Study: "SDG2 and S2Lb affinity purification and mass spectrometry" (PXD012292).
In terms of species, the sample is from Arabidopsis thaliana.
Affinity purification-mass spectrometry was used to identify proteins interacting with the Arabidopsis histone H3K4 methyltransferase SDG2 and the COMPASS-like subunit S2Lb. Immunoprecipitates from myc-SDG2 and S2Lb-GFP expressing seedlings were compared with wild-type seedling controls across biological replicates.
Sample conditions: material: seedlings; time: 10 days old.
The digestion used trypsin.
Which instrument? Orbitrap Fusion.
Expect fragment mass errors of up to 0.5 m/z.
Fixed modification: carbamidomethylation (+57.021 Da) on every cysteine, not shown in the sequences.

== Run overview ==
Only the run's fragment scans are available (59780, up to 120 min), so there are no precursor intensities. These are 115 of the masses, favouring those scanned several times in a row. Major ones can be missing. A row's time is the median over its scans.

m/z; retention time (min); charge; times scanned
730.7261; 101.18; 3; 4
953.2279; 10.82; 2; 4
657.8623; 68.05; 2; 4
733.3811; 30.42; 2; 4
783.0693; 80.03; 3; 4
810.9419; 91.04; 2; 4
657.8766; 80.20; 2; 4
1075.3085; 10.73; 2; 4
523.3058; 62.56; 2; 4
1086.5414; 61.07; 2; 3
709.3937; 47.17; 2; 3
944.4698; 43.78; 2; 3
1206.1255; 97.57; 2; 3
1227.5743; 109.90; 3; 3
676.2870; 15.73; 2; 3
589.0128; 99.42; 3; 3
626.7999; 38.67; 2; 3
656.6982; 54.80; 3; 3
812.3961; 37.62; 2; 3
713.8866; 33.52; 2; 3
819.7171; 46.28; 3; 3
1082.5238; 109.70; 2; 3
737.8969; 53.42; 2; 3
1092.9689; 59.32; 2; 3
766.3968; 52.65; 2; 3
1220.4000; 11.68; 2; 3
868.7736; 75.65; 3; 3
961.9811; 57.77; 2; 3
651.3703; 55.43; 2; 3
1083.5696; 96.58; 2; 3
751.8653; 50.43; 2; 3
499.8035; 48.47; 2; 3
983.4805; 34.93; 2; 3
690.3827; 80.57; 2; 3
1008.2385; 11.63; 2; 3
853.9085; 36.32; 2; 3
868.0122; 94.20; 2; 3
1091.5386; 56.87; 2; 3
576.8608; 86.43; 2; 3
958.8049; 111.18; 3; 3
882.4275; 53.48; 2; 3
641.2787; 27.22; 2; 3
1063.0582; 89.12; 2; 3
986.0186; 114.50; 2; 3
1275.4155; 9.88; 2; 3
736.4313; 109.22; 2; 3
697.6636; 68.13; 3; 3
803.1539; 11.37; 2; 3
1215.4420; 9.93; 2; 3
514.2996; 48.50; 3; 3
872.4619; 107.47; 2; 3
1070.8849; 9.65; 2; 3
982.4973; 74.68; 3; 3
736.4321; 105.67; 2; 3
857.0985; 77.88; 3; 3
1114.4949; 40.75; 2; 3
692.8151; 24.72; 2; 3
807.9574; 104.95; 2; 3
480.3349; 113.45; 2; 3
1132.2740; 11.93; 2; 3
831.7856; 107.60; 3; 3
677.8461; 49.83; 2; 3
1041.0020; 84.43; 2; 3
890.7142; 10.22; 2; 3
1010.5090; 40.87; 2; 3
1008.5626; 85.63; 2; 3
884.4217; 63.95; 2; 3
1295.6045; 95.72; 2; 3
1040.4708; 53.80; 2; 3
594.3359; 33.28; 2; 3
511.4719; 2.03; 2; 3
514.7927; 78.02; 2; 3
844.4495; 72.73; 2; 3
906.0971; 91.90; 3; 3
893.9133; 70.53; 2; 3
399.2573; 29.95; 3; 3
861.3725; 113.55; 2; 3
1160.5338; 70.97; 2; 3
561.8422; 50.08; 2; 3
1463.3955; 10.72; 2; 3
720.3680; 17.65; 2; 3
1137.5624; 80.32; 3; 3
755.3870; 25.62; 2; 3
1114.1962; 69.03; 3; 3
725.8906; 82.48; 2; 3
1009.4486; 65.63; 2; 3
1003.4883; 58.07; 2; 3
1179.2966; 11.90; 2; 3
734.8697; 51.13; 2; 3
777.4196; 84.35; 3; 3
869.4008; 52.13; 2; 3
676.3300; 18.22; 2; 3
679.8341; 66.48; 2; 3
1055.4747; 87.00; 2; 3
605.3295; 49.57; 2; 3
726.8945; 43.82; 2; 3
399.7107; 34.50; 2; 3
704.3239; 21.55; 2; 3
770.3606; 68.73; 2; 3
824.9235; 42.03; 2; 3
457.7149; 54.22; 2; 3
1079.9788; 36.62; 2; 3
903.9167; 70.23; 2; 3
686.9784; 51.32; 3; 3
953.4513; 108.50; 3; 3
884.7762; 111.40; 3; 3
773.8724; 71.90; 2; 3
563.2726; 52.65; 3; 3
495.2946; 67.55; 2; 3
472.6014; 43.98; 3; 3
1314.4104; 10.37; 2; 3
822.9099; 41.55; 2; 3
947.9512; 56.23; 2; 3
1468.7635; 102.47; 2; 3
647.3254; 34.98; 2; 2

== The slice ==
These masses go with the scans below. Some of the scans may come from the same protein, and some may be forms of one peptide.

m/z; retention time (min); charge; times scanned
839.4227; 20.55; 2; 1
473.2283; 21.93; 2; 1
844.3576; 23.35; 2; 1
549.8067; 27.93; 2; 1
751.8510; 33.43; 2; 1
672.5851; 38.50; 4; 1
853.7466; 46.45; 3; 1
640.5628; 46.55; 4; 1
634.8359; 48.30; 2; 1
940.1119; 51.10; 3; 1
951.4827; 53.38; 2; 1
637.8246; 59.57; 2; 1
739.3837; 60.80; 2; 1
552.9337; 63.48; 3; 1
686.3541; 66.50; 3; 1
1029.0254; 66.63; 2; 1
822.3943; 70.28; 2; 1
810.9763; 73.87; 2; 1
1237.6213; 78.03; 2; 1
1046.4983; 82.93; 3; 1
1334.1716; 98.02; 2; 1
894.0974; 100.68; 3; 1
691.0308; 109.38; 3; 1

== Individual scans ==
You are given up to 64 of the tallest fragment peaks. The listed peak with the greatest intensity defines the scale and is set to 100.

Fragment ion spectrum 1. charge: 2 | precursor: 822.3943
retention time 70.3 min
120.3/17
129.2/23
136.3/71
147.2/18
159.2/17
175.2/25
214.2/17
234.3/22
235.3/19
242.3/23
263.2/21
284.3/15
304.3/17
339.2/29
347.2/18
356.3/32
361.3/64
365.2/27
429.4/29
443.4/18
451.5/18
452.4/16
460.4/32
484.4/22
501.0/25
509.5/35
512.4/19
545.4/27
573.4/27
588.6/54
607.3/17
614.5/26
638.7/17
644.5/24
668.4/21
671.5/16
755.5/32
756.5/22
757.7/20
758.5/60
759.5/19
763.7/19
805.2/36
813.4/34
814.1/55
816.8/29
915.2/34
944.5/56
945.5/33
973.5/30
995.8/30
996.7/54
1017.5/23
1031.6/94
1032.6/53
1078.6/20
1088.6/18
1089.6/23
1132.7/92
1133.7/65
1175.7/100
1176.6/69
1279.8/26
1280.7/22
Interpretation: YSNFTSWNALVGER
Est. probability: 0.99
Protein: E3 ubiquitin-protein ligase HOS1 (HOS1, Q84JU6)
Ion assignments: 159.2: imm(W), 175.2: y1, 304.3: y2, 347.2: b3-H2O, 361.3: y3, 365.2: b3, 460.4: y4, 484.4: a4, 512.4: b4, 573.4: y5, 644.5: y6, 758.5: y7, 759.5: y7 M+1, 813.4: precursor-H2O++, 944.5: y8, 945.5: y8 M+1, 1031.6: y9, 1032.6: y9 M+1, 1132.7: y10, 1133.7: y10 M+1, 1279.8: y11, 1280.7: y11 M+1

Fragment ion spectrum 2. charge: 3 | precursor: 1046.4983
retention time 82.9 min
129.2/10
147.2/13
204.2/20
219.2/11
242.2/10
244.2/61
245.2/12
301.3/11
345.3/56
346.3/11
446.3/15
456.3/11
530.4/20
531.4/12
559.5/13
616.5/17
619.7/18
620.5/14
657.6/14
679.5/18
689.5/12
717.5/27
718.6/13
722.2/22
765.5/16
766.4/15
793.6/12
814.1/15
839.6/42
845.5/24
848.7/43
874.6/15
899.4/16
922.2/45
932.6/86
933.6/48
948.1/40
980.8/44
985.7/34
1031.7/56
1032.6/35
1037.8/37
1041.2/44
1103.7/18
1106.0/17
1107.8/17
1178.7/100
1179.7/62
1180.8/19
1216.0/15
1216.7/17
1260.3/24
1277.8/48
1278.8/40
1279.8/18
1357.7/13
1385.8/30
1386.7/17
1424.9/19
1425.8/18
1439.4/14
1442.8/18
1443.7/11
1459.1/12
Interpretation: CPEHQIGSVDDFGPSSFVFVSQTGTLTPK
Est. probability: 0.99
Protein: Inosine-5'-monophosphate dehydrogenase 2 (At1g16350, Q9SA34)
Ion assignments: 129.2: y1-H2O, 147.2: y1, 244.2: y2, 345.3: y3, 559.5: y5, 616.5: y6, 717.5: y7, 718.6: y7 M+1, 722.2: b13++, 765.5: b6, 814.1: b15++, 839.6: y16-H2O++, 845.5: y8, 848.7: y16++, 922.2: b17-H2O++, 932.6: y9, 933.6: y9 M+1, 980.8: b18++, 1031.7: y10, 1032.6: y10 M+1, 1103.7: b20++, 1178.7: y11, 1179.7: y11 M+1, 1277.8: y12, 1278.8: y12 M+1, 1385.8: b12, 1386.7: b12 M+1, 1424.9: y13, 1425.8: y13 M+1, 1442.8: b13, 1443.7: b13 M+1

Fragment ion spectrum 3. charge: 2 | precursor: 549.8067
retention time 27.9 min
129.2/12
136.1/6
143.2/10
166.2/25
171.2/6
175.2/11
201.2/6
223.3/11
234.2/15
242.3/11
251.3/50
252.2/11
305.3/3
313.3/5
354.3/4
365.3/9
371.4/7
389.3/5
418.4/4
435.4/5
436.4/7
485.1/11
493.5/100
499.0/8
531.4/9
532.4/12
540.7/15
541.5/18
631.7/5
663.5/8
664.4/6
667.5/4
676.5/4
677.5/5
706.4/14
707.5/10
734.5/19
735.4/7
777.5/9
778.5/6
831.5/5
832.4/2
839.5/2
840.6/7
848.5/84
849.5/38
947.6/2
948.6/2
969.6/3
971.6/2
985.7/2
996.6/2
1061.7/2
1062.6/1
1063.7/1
Interpretation: IHNAEVLFR
Est. probability: 0.99
Protein: Developmentally-regulated G-protein 1 (DRG1, Q9LQK0) (or a close relative)
Ion assignments: 175.2: y1, 223.3: a2, 234.2: b2-NH3, 251.3: b2, 305.3: y2-NH3, 365.3: b3, 389.3: b7++, 435.4: y3, 436.4: b4, 493.5: y8++, 540.7: precursor-H2O++, 663.5: y5, 664.4: b6, 734.5: y6, 735.4: y6 M+1, 777.5: b7, 778.5: b7 M+1, 831.5: y7-NH3, 832.4: y7-NH3 M+1, 848.5: y7, 849.5: y7 M+1, 985.7: y8

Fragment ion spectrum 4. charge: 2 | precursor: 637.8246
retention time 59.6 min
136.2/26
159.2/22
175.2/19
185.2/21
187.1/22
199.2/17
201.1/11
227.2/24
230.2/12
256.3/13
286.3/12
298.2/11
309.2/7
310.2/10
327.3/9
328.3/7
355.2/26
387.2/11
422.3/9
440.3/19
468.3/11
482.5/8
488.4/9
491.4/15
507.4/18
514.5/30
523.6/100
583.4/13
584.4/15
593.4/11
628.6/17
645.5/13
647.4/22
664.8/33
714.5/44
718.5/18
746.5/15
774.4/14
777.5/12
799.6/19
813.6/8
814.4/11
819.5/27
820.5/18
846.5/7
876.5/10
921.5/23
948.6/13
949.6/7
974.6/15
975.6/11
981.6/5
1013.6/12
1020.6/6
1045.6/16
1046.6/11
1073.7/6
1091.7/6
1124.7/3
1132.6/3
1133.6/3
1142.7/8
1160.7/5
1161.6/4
Interpretation: DNPETALM(+15.99)VLR
Est. probability: 0.99
Protein: E3 ubiquitin-protein ligase HOS1 (HOS1, Q84JU6)
Ion assignments: 175.2: y1, 230.2: b2, 309.2: b3-H2O, 310.2: b3-NH3, 327.3: b3, 387.2: y3, 514.5: y9-H2O++, 523.6: y9++, 647.4: y5, 718.5: y6, 819.5: y7, 820.5: y7 M+1, 948.6: y8, 949.6: y8 M+1, 1045.6: y9, 1046.6: y9 M+1

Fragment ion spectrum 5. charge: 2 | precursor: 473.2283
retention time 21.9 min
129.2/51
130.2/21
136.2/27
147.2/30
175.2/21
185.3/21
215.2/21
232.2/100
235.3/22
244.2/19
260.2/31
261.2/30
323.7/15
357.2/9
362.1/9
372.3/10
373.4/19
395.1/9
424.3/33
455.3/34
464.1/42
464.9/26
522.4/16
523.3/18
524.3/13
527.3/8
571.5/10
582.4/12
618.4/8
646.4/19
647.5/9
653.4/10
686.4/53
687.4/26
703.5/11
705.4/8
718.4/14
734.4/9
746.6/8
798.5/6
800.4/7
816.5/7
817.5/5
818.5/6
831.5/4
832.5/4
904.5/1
Interpretation: CVYVYNK
Est. probability: 0.98
Protein: Developmentally-regulated G-protein 1 (DRG1, Q9LQK0) (or a close relative)
Ion assignments: 129.2: y1-H2O, 136.2: imm(Y), 147.2: y1, 232.2: a2, 244.2: y2-NH3, 260.2: b2, 261.2: y2, 395.1: a3, 424.3: y3, 464.1: precursor-H2O++, 523.3: y4, 686.4: y5, 687.4: y5 M+1

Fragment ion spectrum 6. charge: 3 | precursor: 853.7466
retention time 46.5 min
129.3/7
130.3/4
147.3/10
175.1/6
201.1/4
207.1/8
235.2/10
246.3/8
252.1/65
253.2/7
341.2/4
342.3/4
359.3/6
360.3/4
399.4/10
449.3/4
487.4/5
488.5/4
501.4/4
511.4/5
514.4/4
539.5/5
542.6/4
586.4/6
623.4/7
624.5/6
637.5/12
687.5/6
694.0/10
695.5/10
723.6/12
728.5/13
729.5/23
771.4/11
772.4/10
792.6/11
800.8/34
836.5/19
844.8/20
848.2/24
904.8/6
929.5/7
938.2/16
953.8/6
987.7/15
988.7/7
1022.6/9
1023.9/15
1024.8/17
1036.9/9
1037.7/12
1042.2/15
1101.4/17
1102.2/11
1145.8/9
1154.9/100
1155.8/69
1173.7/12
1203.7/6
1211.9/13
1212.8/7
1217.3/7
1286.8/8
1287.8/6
Interpretation: HNPQNCGLSQHLEDEDVVQIVK
Est. probability: 0.99
Protein: Developmentally-regulated G-protein 1 (DRG1, Q9LQK0)
Ion assignments: 129.3: y1-H2O, 147.3: y1, 175.1: b3++, 235.2: b2-NH3, 246.3: y2, 252.1: b2, 359.3: y3, 449.3: a4, 487.4: y4, 586.4: y5, 637.5: b11++, 694.0: b12++, 695.5: y18+++, 800.8: y7, 848.2: precursor-H2O+++, 938.2: b16++, 987.7: b17++, 1036.9: b18++, 1042.2: y18++, 1101.4: b19++, 1145.8: y20-H2O++, 1154.9: y20++, 1173.7: y10, 1211.9: y21++, 1286.8: y11, 1287.8: y11 M+1

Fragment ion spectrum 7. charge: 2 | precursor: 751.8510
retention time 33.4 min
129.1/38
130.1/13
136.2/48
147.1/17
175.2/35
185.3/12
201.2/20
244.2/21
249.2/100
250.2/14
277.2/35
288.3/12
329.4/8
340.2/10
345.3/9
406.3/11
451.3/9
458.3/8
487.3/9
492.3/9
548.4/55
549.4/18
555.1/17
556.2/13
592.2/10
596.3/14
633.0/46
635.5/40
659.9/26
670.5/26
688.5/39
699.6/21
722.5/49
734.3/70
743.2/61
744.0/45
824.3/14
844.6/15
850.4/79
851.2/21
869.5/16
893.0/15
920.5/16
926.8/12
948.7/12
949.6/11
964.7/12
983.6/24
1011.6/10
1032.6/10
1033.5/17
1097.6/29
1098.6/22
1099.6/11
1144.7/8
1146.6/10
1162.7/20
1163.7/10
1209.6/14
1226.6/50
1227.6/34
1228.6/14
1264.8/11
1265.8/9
Interpretation: YIENNM(+15.99)SSPYLR
Est. probability: 0.99
Protein: E3 ubiquitin-protein ligase HOS1 (HOS1, Q84JU6)
Ion assignments: 175.2: y1, 249.2: a2, 277.2: b2, 288.3: y2, 406.3: b3, 451.3: y3, 492.3: a4 or y8++, 548.4: y4, 549.4: y4 M+1, 635.5: y5, 670.5: y11++, 722.5: y6, 743.2: precursor-H2O++, 850.4: b7-H2O, 869.5: y7, 983.6: y8, 1097.6: y9, 1098.6: y9 M+1, 1209.6: y10-NH3, 1226.6: y10, 1227.6: y10 M+1

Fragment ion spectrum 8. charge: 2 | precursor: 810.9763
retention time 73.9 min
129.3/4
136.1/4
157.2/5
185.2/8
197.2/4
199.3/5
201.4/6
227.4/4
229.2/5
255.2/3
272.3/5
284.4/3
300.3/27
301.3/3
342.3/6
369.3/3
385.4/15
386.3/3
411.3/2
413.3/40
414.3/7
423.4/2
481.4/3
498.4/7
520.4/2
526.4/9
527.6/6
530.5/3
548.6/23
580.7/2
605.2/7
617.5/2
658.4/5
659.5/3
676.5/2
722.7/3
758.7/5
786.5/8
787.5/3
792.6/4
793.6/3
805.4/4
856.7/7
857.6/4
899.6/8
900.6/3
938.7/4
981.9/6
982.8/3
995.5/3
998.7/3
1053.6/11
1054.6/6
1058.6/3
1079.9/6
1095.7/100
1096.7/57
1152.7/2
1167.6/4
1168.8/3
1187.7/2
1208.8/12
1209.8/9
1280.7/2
Interpretation: AIDILPVIQQQQVR
Est. probability: 0.99
Protein: E3 ubiquitin-protein ligase HOS1 (HOS1, Q84JU6)
Ion assignments: 185.2: b2, 272.3: a3, 300.3: b3, 385.4: a4 or y3-NH3, 413.3: b4, 414.3: b4 M+1, 498.4: a5, 526.4: b5, 530.5: y4, 548.6: y9++, 658.4: y5, 722.7: b7, 786.5: y6, 787.5: y6 M+1, 899.6: y7, 900.6: y7 M+1, 998.7: y8, 1095.7: y9, 1096.7: y9 M+1, 1208.8: y10, 1209.8: y10 M+1

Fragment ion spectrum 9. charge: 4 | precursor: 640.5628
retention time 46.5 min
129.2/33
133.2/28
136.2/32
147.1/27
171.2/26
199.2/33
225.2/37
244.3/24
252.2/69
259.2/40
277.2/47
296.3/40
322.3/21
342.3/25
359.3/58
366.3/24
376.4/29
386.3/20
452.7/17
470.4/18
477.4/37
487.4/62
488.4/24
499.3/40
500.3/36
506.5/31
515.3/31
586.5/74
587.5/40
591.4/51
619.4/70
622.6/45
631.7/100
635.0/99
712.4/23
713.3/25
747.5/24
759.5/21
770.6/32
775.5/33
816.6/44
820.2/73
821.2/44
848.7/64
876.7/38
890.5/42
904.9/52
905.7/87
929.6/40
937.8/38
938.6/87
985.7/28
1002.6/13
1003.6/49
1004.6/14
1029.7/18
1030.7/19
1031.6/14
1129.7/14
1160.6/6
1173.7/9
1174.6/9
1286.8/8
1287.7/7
The same neutral mass as scan 6, in a different charge state and at about the same time. Shared peaks include scan 6's b2, b16++, y1, y3, y4, y5, y10 and y11.
Interpretation: HNPQNCGLSQHLEDEDVVQIVK
Est. probability: 0.99
Protein: Developmentally-regulated G-protein 1 (DRG1, Q9LQK0)
Ion assignments: 129.2: y1-H2O, 147.1: y1, 244.3: y4++, 252.2: b2, 296.3: b5++, 342.3: y3-NH3, 359.3: y3, 376.4: b6++, 470.4: y4-NH3, 477.4: b4, 487.4: y4, 488.4: y4 M+1, 586.5: y5, 591.4: b5, 712.4: y12++, 820.2: y14++, 876.7: y15++, 904.9: y16++, 929.6: y8, 937.8: b16++, 1173.7: y10, 1286.8: y11, 1287.7: y11 M+1

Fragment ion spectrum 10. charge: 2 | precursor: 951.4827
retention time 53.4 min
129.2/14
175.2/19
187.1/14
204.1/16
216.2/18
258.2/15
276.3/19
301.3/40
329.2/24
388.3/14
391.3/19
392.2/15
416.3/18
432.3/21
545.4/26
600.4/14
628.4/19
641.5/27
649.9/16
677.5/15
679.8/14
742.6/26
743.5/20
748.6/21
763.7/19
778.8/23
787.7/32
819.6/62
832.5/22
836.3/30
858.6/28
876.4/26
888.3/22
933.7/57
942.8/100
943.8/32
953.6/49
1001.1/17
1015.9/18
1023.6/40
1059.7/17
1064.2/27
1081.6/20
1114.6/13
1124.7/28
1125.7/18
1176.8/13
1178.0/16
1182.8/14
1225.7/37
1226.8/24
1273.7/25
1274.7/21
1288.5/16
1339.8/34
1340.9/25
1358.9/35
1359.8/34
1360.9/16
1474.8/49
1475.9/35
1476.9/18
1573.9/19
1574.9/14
Interpretation: TGGISFNTTAPLTHIDEK
Est. probability: 0.99
Protein: Developmentally-regulated G-protein 1 (DRG1, Q9LQK0)
Ion assignments: 129.2: y1-H2O, 216.2: b3, 258.2: y2-H2O, 276.3: y2, 301.3: a4, 329.2: b4, 388.3: a5, 391.3: y3, 416.3: b5, 545.4: b6-H2O, 641.5: y5, 677.5: b7, 742.6: y6, 787.7: y14++, 942.8: precursor-H2O++, 1023.6: y9, 1124.7: y10, 1125.7: y10 M+1, 1225.7: y11, 1226.8: y11 M+1, 1339.8: y12, 1340.9: y12 M+1, 1573.9: y14, 1574.9: y14 M+1

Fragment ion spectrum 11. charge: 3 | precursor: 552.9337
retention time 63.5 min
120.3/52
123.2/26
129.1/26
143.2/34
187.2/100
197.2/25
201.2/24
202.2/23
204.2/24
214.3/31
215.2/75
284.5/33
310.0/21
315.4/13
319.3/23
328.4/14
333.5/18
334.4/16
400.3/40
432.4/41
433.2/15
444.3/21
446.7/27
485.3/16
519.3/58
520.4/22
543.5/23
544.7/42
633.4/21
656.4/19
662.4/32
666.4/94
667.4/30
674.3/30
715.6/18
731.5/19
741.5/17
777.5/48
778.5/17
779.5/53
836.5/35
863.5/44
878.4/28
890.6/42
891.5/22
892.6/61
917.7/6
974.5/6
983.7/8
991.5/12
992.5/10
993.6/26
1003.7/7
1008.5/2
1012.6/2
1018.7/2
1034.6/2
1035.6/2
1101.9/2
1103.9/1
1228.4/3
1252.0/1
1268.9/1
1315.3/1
Interpretation: KDDGNGSFGLFSLDGK
Est. probability: 0.99
Protein: Alpha-amylase 3, chloroplastic (AMY3, Q94A41)
Ion assignments: 120.3: imm(F), 129.1: y1-H2O, 187.2: y2-NH3, 204.2: y2, 319.3: y3, 432.4: y4, 433.2: y4 M+1, 519.3: y5, 520.4: y5 M+1, 656.4: b7-H2O, 666.4: y6, 667.4: y6 M+1, 674.3: b7, 779.5: y7, 836.5: y8, 878.4: b9, 974.5: b10-NH3, 983.7: y9, 991.5: b10

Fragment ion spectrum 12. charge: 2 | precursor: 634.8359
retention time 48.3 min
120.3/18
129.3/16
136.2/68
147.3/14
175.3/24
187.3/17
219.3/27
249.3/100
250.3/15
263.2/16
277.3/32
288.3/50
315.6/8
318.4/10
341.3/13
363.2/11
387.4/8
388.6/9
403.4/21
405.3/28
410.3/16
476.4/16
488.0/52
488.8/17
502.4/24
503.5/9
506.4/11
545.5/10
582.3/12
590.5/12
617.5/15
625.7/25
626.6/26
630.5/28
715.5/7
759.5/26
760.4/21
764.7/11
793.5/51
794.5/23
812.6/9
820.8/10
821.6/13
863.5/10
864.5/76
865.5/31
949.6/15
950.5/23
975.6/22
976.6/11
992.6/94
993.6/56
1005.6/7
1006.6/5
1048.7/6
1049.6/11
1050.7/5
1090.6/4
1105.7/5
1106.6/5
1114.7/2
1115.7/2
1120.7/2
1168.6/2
Interpretation: YIQAYQVDLR
Est. probability: 0.99
Protein: E3 ubiquitin-protein ligase HOS1 (HOS1, Q84JU6)
Ion assignments: 175.3: y1, 249.3: a2, 277.3: b2, 288.3: y2, 403.4: y3, 405.3: b3, 476.4: b4, 488.0: y8-H2O++, 502.4: y4, 503.5: y4 M+1, 630.5: y5, 793.5: y6, 794.5: y6 M+1, 864.5: y7, 865.5: y7 M+1, 975.6: y8-NH3, 976.6: y8-NH3 M+1, 992.6: y8, 993.6: y8 M+1, 1105.7: y9

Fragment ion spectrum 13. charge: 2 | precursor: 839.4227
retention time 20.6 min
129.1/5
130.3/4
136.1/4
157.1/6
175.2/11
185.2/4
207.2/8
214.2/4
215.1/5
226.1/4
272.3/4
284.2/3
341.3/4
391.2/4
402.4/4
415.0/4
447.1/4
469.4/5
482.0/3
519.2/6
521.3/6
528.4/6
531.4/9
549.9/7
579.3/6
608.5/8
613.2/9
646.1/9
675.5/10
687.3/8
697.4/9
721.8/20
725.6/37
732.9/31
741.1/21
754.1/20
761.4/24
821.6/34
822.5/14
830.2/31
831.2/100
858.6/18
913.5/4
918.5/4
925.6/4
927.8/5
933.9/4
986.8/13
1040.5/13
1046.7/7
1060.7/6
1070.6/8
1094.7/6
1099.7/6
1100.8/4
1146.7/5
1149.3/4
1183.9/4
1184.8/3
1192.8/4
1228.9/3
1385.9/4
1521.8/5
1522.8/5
Interpretation: RHSNIPAHVSPCFR
Est. probability: 0.95
Protein: Small ribosomal subunit protein uS17z (RPS11A, P16181) (or a close relative)
Ion assignments: 129.1: a1, 157.1: y1-H2O, 175.2: y1, 579.3: y4, 608.5: b5, 687.3: b6-H2O, 761.4: y13++, 830.2: precursor-H2O++, 913.5: b8, 1070.6: y9, 1099.7: b10, 1100.8: b10 M+1, 1183.9: y10, 1184.8: y10 M+1, 1521.8: y13, 1522.8: y13 M+1

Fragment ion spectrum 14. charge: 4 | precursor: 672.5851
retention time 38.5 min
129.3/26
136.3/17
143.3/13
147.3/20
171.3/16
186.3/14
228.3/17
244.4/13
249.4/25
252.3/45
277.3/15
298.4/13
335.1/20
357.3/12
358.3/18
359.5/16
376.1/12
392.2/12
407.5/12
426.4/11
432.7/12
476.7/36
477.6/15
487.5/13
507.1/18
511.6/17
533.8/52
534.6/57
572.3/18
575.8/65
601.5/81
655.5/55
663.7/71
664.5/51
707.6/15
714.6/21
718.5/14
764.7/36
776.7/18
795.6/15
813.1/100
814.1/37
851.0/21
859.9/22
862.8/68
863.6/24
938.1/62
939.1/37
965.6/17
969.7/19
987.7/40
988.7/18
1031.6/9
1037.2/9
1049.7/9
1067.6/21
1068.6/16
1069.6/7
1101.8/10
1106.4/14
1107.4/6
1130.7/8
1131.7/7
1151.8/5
Relative to scan 9, this peptide measures about 128.09 Da heavier. Shared peaks include scan 9's b2, b16++ and y1. Moved by the same mass, divided by the ion's charge: scan 9's y3 to 487.5 (y4 here), y5 to 714.6 (y6 here), y12++ to 776.7 (y13++ here).
Interpretation: HNPQNCGLSQHLEDEDVVQIVKK
Est. probability: 0.99
Protein: Developmentally-regulated G-protein 1 (DRG1, Q9LQK0)
Ion assignments: 147.3: y1, 244.4: y4++, 252.3: b2, 357.3: y3-NH3, 407.5: y7++, 487.5: y4, 714.6: y6, 776.7: y13++, 795.6: y7-H2O, 813.1: y21+++, 851.0: y22+++, 938.1: b16++, 987.7: b17++, 1037.2: b18++, 1106.4: y19++

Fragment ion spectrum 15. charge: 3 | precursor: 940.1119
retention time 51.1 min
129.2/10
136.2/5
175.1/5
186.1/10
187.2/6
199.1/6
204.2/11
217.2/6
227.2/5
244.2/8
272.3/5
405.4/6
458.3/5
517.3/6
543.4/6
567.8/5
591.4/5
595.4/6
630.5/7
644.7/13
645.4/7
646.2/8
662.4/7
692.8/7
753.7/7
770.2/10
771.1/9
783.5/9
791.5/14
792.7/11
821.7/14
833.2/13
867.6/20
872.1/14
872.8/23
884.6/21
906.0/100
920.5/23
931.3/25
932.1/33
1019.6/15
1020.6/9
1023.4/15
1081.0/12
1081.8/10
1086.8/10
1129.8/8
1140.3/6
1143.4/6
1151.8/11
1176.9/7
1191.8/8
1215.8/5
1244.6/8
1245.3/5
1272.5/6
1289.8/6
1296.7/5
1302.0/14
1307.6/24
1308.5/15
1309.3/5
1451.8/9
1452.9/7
Interpretation: TDDGQEQVLVKDDSPTAVEEASVEEK
Est. probability: 0.99
Protein: Protein SWOLLEN 1 (SWO1, F4JP43)
Ion assignments: 129.2: y1-H2O, 199.1: b2-H2O, 217.2: b2, 405.4: y3, 517.3: b5, 591.4: y5, 646.2: b6, 662.4: y6, 791.5: y7, 867.6: y16++, 920.5: y8, 1019.6: y9, 1020.6: y9 M+1, 1023.4: y19++, 1151.8: y21++, 1191.8: y11, 1215.8: y22++, 1272.5: b24++, 1302.0: y24++

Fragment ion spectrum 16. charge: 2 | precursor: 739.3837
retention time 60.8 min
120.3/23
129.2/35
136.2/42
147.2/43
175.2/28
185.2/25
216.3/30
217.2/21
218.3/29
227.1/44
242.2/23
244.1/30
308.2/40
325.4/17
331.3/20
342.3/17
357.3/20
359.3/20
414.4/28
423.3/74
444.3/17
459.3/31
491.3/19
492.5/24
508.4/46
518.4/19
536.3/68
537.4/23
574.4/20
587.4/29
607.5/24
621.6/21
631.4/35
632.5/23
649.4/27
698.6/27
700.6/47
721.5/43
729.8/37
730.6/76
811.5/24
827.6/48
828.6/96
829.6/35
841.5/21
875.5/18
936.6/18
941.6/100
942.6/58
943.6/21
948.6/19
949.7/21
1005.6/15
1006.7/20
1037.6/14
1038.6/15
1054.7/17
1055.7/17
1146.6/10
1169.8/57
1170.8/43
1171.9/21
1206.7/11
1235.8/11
Interpretation: CM(+15.99)DIIQLQQLAK at M+1
Est. probability: 0.50
Other contenders: CM(+15.99)DILQLQQLAK at M+1 (confidence 0.50)
The I/L forms fit the peaks equally well.
Protein: Transportin-1 (TRN1, Q8H0U4)
Ion assignments (first sequence): 129.2: y1-H2O, 147.2: y1, 218.3: y2, 308.2: b2, 331.3: y3, 423.3: b3, 459.3: y4, 536.3: b4, 537.4: b4 M+1, 587.4: y5, 631.4: b5-H2O, 649.4: b5, 700.6: y6, 729.8: precursor-H2O++, 811.5: y7-NH3, 828.6: y7, 829.6: y7 M+1, 941.6: y8, 942.6: y8 M+1, 1054.7: y9, 1146.6: b9, 1169.8: y10, 1170.8: y10 M+1

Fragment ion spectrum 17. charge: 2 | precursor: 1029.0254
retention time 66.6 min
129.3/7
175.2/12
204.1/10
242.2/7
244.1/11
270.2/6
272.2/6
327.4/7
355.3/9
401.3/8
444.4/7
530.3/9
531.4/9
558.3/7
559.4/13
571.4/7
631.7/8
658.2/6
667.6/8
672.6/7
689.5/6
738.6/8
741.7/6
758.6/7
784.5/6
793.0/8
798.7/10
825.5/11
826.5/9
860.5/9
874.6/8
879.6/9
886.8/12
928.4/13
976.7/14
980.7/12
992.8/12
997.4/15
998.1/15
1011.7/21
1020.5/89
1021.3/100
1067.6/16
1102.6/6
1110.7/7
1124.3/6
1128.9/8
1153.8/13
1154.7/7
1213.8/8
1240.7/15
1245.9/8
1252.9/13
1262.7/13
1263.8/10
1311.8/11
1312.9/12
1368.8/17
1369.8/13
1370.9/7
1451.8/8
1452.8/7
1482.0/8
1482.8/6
Interpretation: QGFQDLGASSLQSAHELLR
Est. probability: 0.99
Protein: Inosine-5'-monophosphate dehydrogenase 2 (At1g16350, Q9SA34)
Ion assignments: 175.2: y1, 270.2: y2-H2O, 401.3: y3, 444.4: b4-NH3, 530.3: y4, 558.3: b5-H2O, 559.4: b5-NH3, 667.6: y5, 689.5: b6, 738.6: y6, 741.7: y14++, 825.5: y7, 1020.5: precursor-H2O++, 1153.8: y10, 1154.7: y10 M+1, 1240.7: y11, 1311.8: y12, 1368.8: y13, 1369.8: y13 M+1, 1482.0: y14, 1482.8: y14 M+1

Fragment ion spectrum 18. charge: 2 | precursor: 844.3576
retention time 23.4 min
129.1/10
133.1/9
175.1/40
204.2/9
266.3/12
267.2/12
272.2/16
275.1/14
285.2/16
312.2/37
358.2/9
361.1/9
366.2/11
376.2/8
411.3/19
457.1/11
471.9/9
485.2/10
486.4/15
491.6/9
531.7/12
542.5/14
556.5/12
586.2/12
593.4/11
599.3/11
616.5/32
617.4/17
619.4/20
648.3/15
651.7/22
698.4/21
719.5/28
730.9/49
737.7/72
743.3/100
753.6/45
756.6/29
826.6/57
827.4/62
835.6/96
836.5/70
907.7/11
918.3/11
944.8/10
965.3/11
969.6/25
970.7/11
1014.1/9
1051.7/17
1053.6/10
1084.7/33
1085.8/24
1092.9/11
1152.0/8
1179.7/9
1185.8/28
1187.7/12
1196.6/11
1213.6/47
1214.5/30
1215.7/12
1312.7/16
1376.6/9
Interpretation: GGCTVEDFCNHVHR
Est. probability: 0.99
Protein: Developmentally-regulated G-protein 1 (DRG1, Q9LQK0)
Ion assignments: 175.1: y1, 275.1: b3, 312.2: y2, 358.2: b4-H2O, 376.2: b4, 411.3: y3, 457.1: b5-H2O, 485.2: y7++, 586.2: b6-H2O, 719.5: b7, 835.6: precursor-H2O++, 969.6: y7, 970.7: y7 M+1, 1084.7: y8, 1085.8: y8 M+1, 1196.6: y9-NH3, 1213.6: y9, 1214.5: y9 M+1, 1312.7: y10, 1376.6: b12

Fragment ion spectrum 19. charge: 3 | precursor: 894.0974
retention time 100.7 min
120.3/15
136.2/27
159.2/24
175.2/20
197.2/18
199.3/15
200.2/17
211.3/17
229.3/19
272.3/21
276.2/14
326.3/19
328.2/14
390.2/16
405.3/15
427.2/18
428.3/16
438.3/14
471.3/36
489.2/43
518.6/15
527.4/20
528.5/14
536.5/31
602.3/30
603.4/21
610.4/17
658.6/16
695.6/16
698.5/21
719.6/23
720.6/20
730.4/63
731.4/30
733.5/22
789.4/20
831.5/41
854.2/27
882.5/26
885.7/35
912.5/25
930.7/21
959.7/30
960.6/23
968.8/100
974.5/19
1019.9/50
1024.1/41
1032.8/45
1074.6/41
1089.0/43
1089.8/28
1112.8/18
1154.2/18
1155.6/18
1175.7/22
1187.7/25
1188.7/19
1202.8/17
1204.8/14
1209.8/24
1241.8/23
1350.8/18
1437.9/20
Interpretation: QAVQSMVQQAMQYIDQTPDIETR
Est. probability: 0.99
Protein: 26S proteasome non-ATPase regulatory subunit 12 homolog A (RPN5A, Q9FIB6)
Ion assignments: 136.2: imm(Y), 175.2: y1, 200.2: b2, 276.2: y2, 405.3: y3, 427.2: b4, 536.5: b10++, 730.4: y6, 731.4: y6 M+1, 831.5: y7, 959.7: y8, 960.6: y8 M+1, 968.8: y16++, 1074.6: y9, 1187.7: y10, 1188.7: y10 M+1, 1202.8: b11, 1350.8: y11

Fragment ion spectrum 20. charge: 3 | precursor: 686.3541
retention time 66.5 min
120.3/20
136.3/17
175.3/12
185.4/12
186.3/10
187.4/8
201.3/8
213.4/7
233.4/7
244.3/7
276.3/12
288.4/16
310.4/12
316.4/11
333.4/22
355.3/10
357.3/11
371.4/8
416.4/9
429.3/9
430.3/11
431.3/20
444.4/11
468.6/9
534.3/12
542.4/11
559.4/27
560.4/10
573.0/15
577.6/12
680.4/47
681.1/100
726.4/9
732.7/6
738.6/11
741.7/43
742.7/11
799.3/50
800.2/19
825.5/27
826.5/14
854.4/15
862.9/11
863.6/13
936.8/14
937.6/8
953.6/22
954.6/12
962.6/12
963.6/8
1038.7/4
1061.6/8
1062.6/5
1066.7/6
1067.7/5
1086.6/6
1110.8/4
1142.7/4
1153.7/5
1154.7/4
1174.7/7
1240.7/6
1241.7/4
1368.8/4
Same neutral mass as scan 17, at another charge and at about the same time. The peaks in common include that scan's y1, y6, y7, y10, y11, y13 and y14++.
Interpretation: QGFQDLGASSLQSAHELLR
Est. probability: 0.99
Protein: Inosine-5'-monophosphate dehydrogenase 2 (At1g16350, Q9SA34)
Ion assignments: 120.3: imm(F), 175.3: y1, 201.3: y3++, 288.4: y2, 316.4: b3-NH3, 333.4: b3, 534.3: y9++, 559.4: b5-NH3, 560.4: b5-NH3 M+1, 577.6: y10++, 680.4: precursor-H2O+++, 732.7: y14-H2O++, 738.6: y6, 741.7: y14++, 799.3: y15++, 825.5: y7, 826.5: y7 M+1, 862.9: y16++, 936.8: y17++, 953.6: y8, 954.6: y8 M+1, 1066.7: y9, 1067.7: y9 M+1, 1086.6: b11-H2O, 1153.7: y10, 1154.7: y10 M+1, 1240.7: y11, 1241.7: y11 M+1, 1368.8: y13

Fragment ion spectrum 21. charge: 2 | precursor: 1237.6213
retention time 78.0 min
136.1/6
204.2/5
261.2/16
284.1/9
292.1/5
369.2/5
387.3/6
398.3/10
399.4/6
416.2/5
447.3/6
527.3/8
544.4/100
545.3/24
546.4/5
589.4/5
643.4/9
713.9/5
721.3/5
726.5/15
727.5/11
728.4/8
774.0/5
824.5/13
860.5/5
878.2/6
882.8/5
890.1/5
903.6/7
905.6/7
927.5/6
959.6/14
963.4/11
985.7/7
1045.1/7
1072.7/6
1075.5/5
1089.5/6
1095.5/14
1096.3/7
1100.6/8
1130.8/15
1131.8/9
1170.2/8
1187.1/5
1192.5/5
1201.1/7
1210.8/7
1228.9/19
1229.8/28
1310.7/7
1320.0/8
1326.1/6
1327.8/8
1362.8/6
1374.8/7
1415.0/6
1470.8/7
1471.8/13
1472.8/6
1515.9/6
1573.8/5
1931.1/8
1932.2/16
Interpretation: TLATYGINAVCTHLGCVVPWNK
Est. probability: 0.99
Protein: Cytochrome b6-f complex iron-sulfur subunit, chloroplastic (petC, Q9ZR03)
Ion assignments: 136.1: imm(Y), 261.2: y2, 369.2: b4-H2O, 387.3: b4, 447.3: y3, 527.3: y4-NH3, 544.4: y4, 545.3: y4 M+1, 589.4: b6-H2O, 643.4: y5, 878.2: y15++, 905.6: b9, 959.6: y8, 963.4: y17++, 1072.7: y9, 1095.5: y19++, 1130.8: y20++, 1187.1: y21++, 1228.9: precursor-H2O++, 1310.7: y11, 1374.8: a13, 1470.8: y12, 1515.9: b14, 1931.1: b18

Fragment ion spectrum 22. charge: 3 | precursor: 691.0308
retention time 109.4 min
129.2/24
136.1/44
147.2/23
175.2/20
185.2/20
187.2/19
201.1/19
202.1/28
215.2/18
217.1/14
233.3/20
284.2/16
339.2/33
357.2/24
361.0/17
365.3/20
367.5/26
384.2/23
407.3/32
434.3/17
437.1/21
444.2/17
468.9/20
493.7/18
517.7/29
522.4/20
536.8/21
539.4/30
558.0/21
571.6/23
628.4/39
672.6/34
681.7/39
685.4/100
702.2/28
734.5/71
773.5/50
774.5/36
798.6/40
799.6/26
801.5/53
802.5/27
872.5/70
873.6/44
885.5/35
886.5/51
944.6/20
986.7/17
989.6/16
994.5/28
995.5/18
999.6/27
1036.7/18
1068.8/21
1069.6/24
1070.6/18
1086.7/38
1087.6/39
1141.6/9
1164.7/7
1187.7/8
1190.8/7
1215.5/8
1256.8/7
Interpretation: VPIQEAYAISNSLYDLFK
Est. probability: 0.99
Protein: hypothetical protein (At1g73940, A0A178W7B5)
Ion assignments: 129.2: y1-H2O, 136.1: imm(Y), 147.2: y1, 284.2: b5++, 407.3: y3, 493.7: b9++, 522.4: y4, 536.8: b10++, 628.4: b12-H2O++, 685.4: y5, 798.6: y6, 799.6: y6 M+1, 801.5: b7, 802.5: b7 M+1, 872.5: b8, 873.6: b8 M+1, 885.5: y7, 986.7: y17++, 999.6: y8, 1086.7: y9, 1256.8: b12-NH3

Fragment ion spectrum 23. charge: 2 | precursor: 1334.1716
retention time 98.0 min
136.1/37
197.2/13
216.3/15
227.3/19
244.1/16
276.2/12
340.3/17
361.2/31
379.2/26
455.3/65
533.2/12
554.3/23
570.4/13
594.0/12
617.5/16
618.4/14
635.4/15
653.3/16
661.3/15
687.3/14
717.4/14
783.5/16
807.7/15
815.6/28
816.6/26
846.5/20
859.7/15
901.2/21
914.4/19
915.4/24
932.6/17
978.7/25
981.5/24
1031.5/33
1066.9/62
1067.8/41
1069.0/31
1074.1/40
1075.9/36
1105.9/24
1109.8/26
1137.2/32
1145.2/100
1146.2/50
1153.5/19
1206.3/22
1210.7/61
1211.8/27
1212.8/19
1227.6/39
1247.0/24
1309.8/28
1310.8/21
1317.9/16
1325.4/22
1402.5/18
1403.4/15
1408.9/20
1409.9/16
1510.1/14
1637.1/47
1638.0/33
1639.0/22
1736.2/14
Interpretation: NTYPELDVVGGNVVTMYQAENLIK
Est. probability: 0.99
Protein: Inosine-5'-monophosphate dehydrogenase 2 (At1g16350, Q9SA34)
Ion assignments: 136.1: imm(Y), 216.3: b2, 361.2: b3-H2O, 379.2: b3, 687.3: y6, 815.6: y7, 859.7: y16-H2O++, 914.4: b8-H2O, 915.4: b8-NH3, 932.6: b8, 978.7: y8, 1031.5: b9, 1109.8: y9, 1145.2: y21++, 1210.7: y10, 1211.8: y10 M+1, 1309.8: y11, 1310.8: y11 M+1, 1325.4: precursor-H2O++, 1408.9: y12, 1409.9: y12 M+1, 1637.1: y15, 1638.0: y15 M+1, 1736.2: y16

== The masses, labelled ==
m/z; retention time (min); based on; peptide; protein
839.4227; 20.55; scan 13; RHSNIPAHVSPCFR; RPS11A (or a close relative)
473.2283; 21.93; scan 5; CVYVYNK; DRG1 (or a close relative)
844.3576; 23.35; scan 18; GGCTVEDFCNHVHR; DRG1
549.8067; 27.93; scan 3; IHNAEVLFR; DRG1 (or a close relative)
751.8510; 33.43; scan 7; YIENNM(+15.99)SSPYLR; HOS1
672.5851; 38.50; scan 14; HNPQNCGLSQHLEDEDVVQIVKK; DRG1
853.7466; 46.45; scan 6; HNPQNCGLSQHLEDEDVVQIVK; DRG1
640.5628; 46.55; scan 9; HNPQNCGLSQHLEDEDVVQIVK; DRG1
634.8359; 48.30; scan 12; YIQAYQVDLR; HOS1
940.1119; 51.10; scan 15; TDDGQEQVLVKDDSPTAVEEASVEEK; SWO1
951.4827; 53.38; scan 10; TGGISFNTTAPLTHIDEK; DRG1
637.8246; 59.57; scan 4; DNPETALM(+15.99)VLR; HOS1
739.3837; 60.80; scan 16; CM(+15.99)DIIQLQQLAK at M+1 (I or L uncertain); TRN1
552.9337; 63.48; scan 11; KDDGNGSFGLFSLDGK; AMY3
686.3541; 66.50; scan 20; QGFQDLGASSLQSAHELLR; At1g16350
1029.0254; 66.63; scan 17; QGFQDLGASSLQSAHELLR; At1g16350
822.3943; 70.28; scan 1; YSNFTSWNALVGER; HOS1
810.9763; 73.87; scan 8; AIDILPVIQQQQVR; HOS1
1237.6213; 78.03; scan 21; TLATYGINAVCTHLGCVVPWNK; petC
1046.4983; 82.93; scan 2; CPEHQIGSVDDFGPSSFVFVSQTGTLTPK; At1g16350
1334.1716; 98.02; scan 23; NTYPELDVVGGNVVTMYQAENLIK; At1g16350
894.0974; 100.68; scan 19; QAVQSMVQQAMQYIDQTPDIETR; RPN5A
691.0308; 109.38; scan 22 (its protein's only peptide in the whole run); VPIQEAYAISNSLYDLFK; hypothetical protein (A0A178W7B5) (rests on one peptide)

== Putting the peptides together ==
- Scans 1, 4, 7, 8 and 12: 5 peptides of E3 ubiquitin-protein ligase HOS1 (HOS1, Q84JU6). These scans cover residues 285-298, 477-487, 619-628, 664-677 and 811-822 of its 927 residues.
- Scans 2, 17, 20 and 23: 3 peptides of Inosine-5'-monophosphate dehydrogenase 2 (At1g16350, Q9SA34). These scans cover residues 112-140, 282-305 and 454-472 of its 502 residues.
- Scans 3, 5, 6, 9, 10, 14 and 18: 6 peptides of Developmentally-regulated G-protein 1 (DRG1, Q9LQK0). These scans cover residues 184-201, 212-220, 241-247, 314-327 and 345-367 of its 399 residues. 2 of the peptides could also come from a close relative.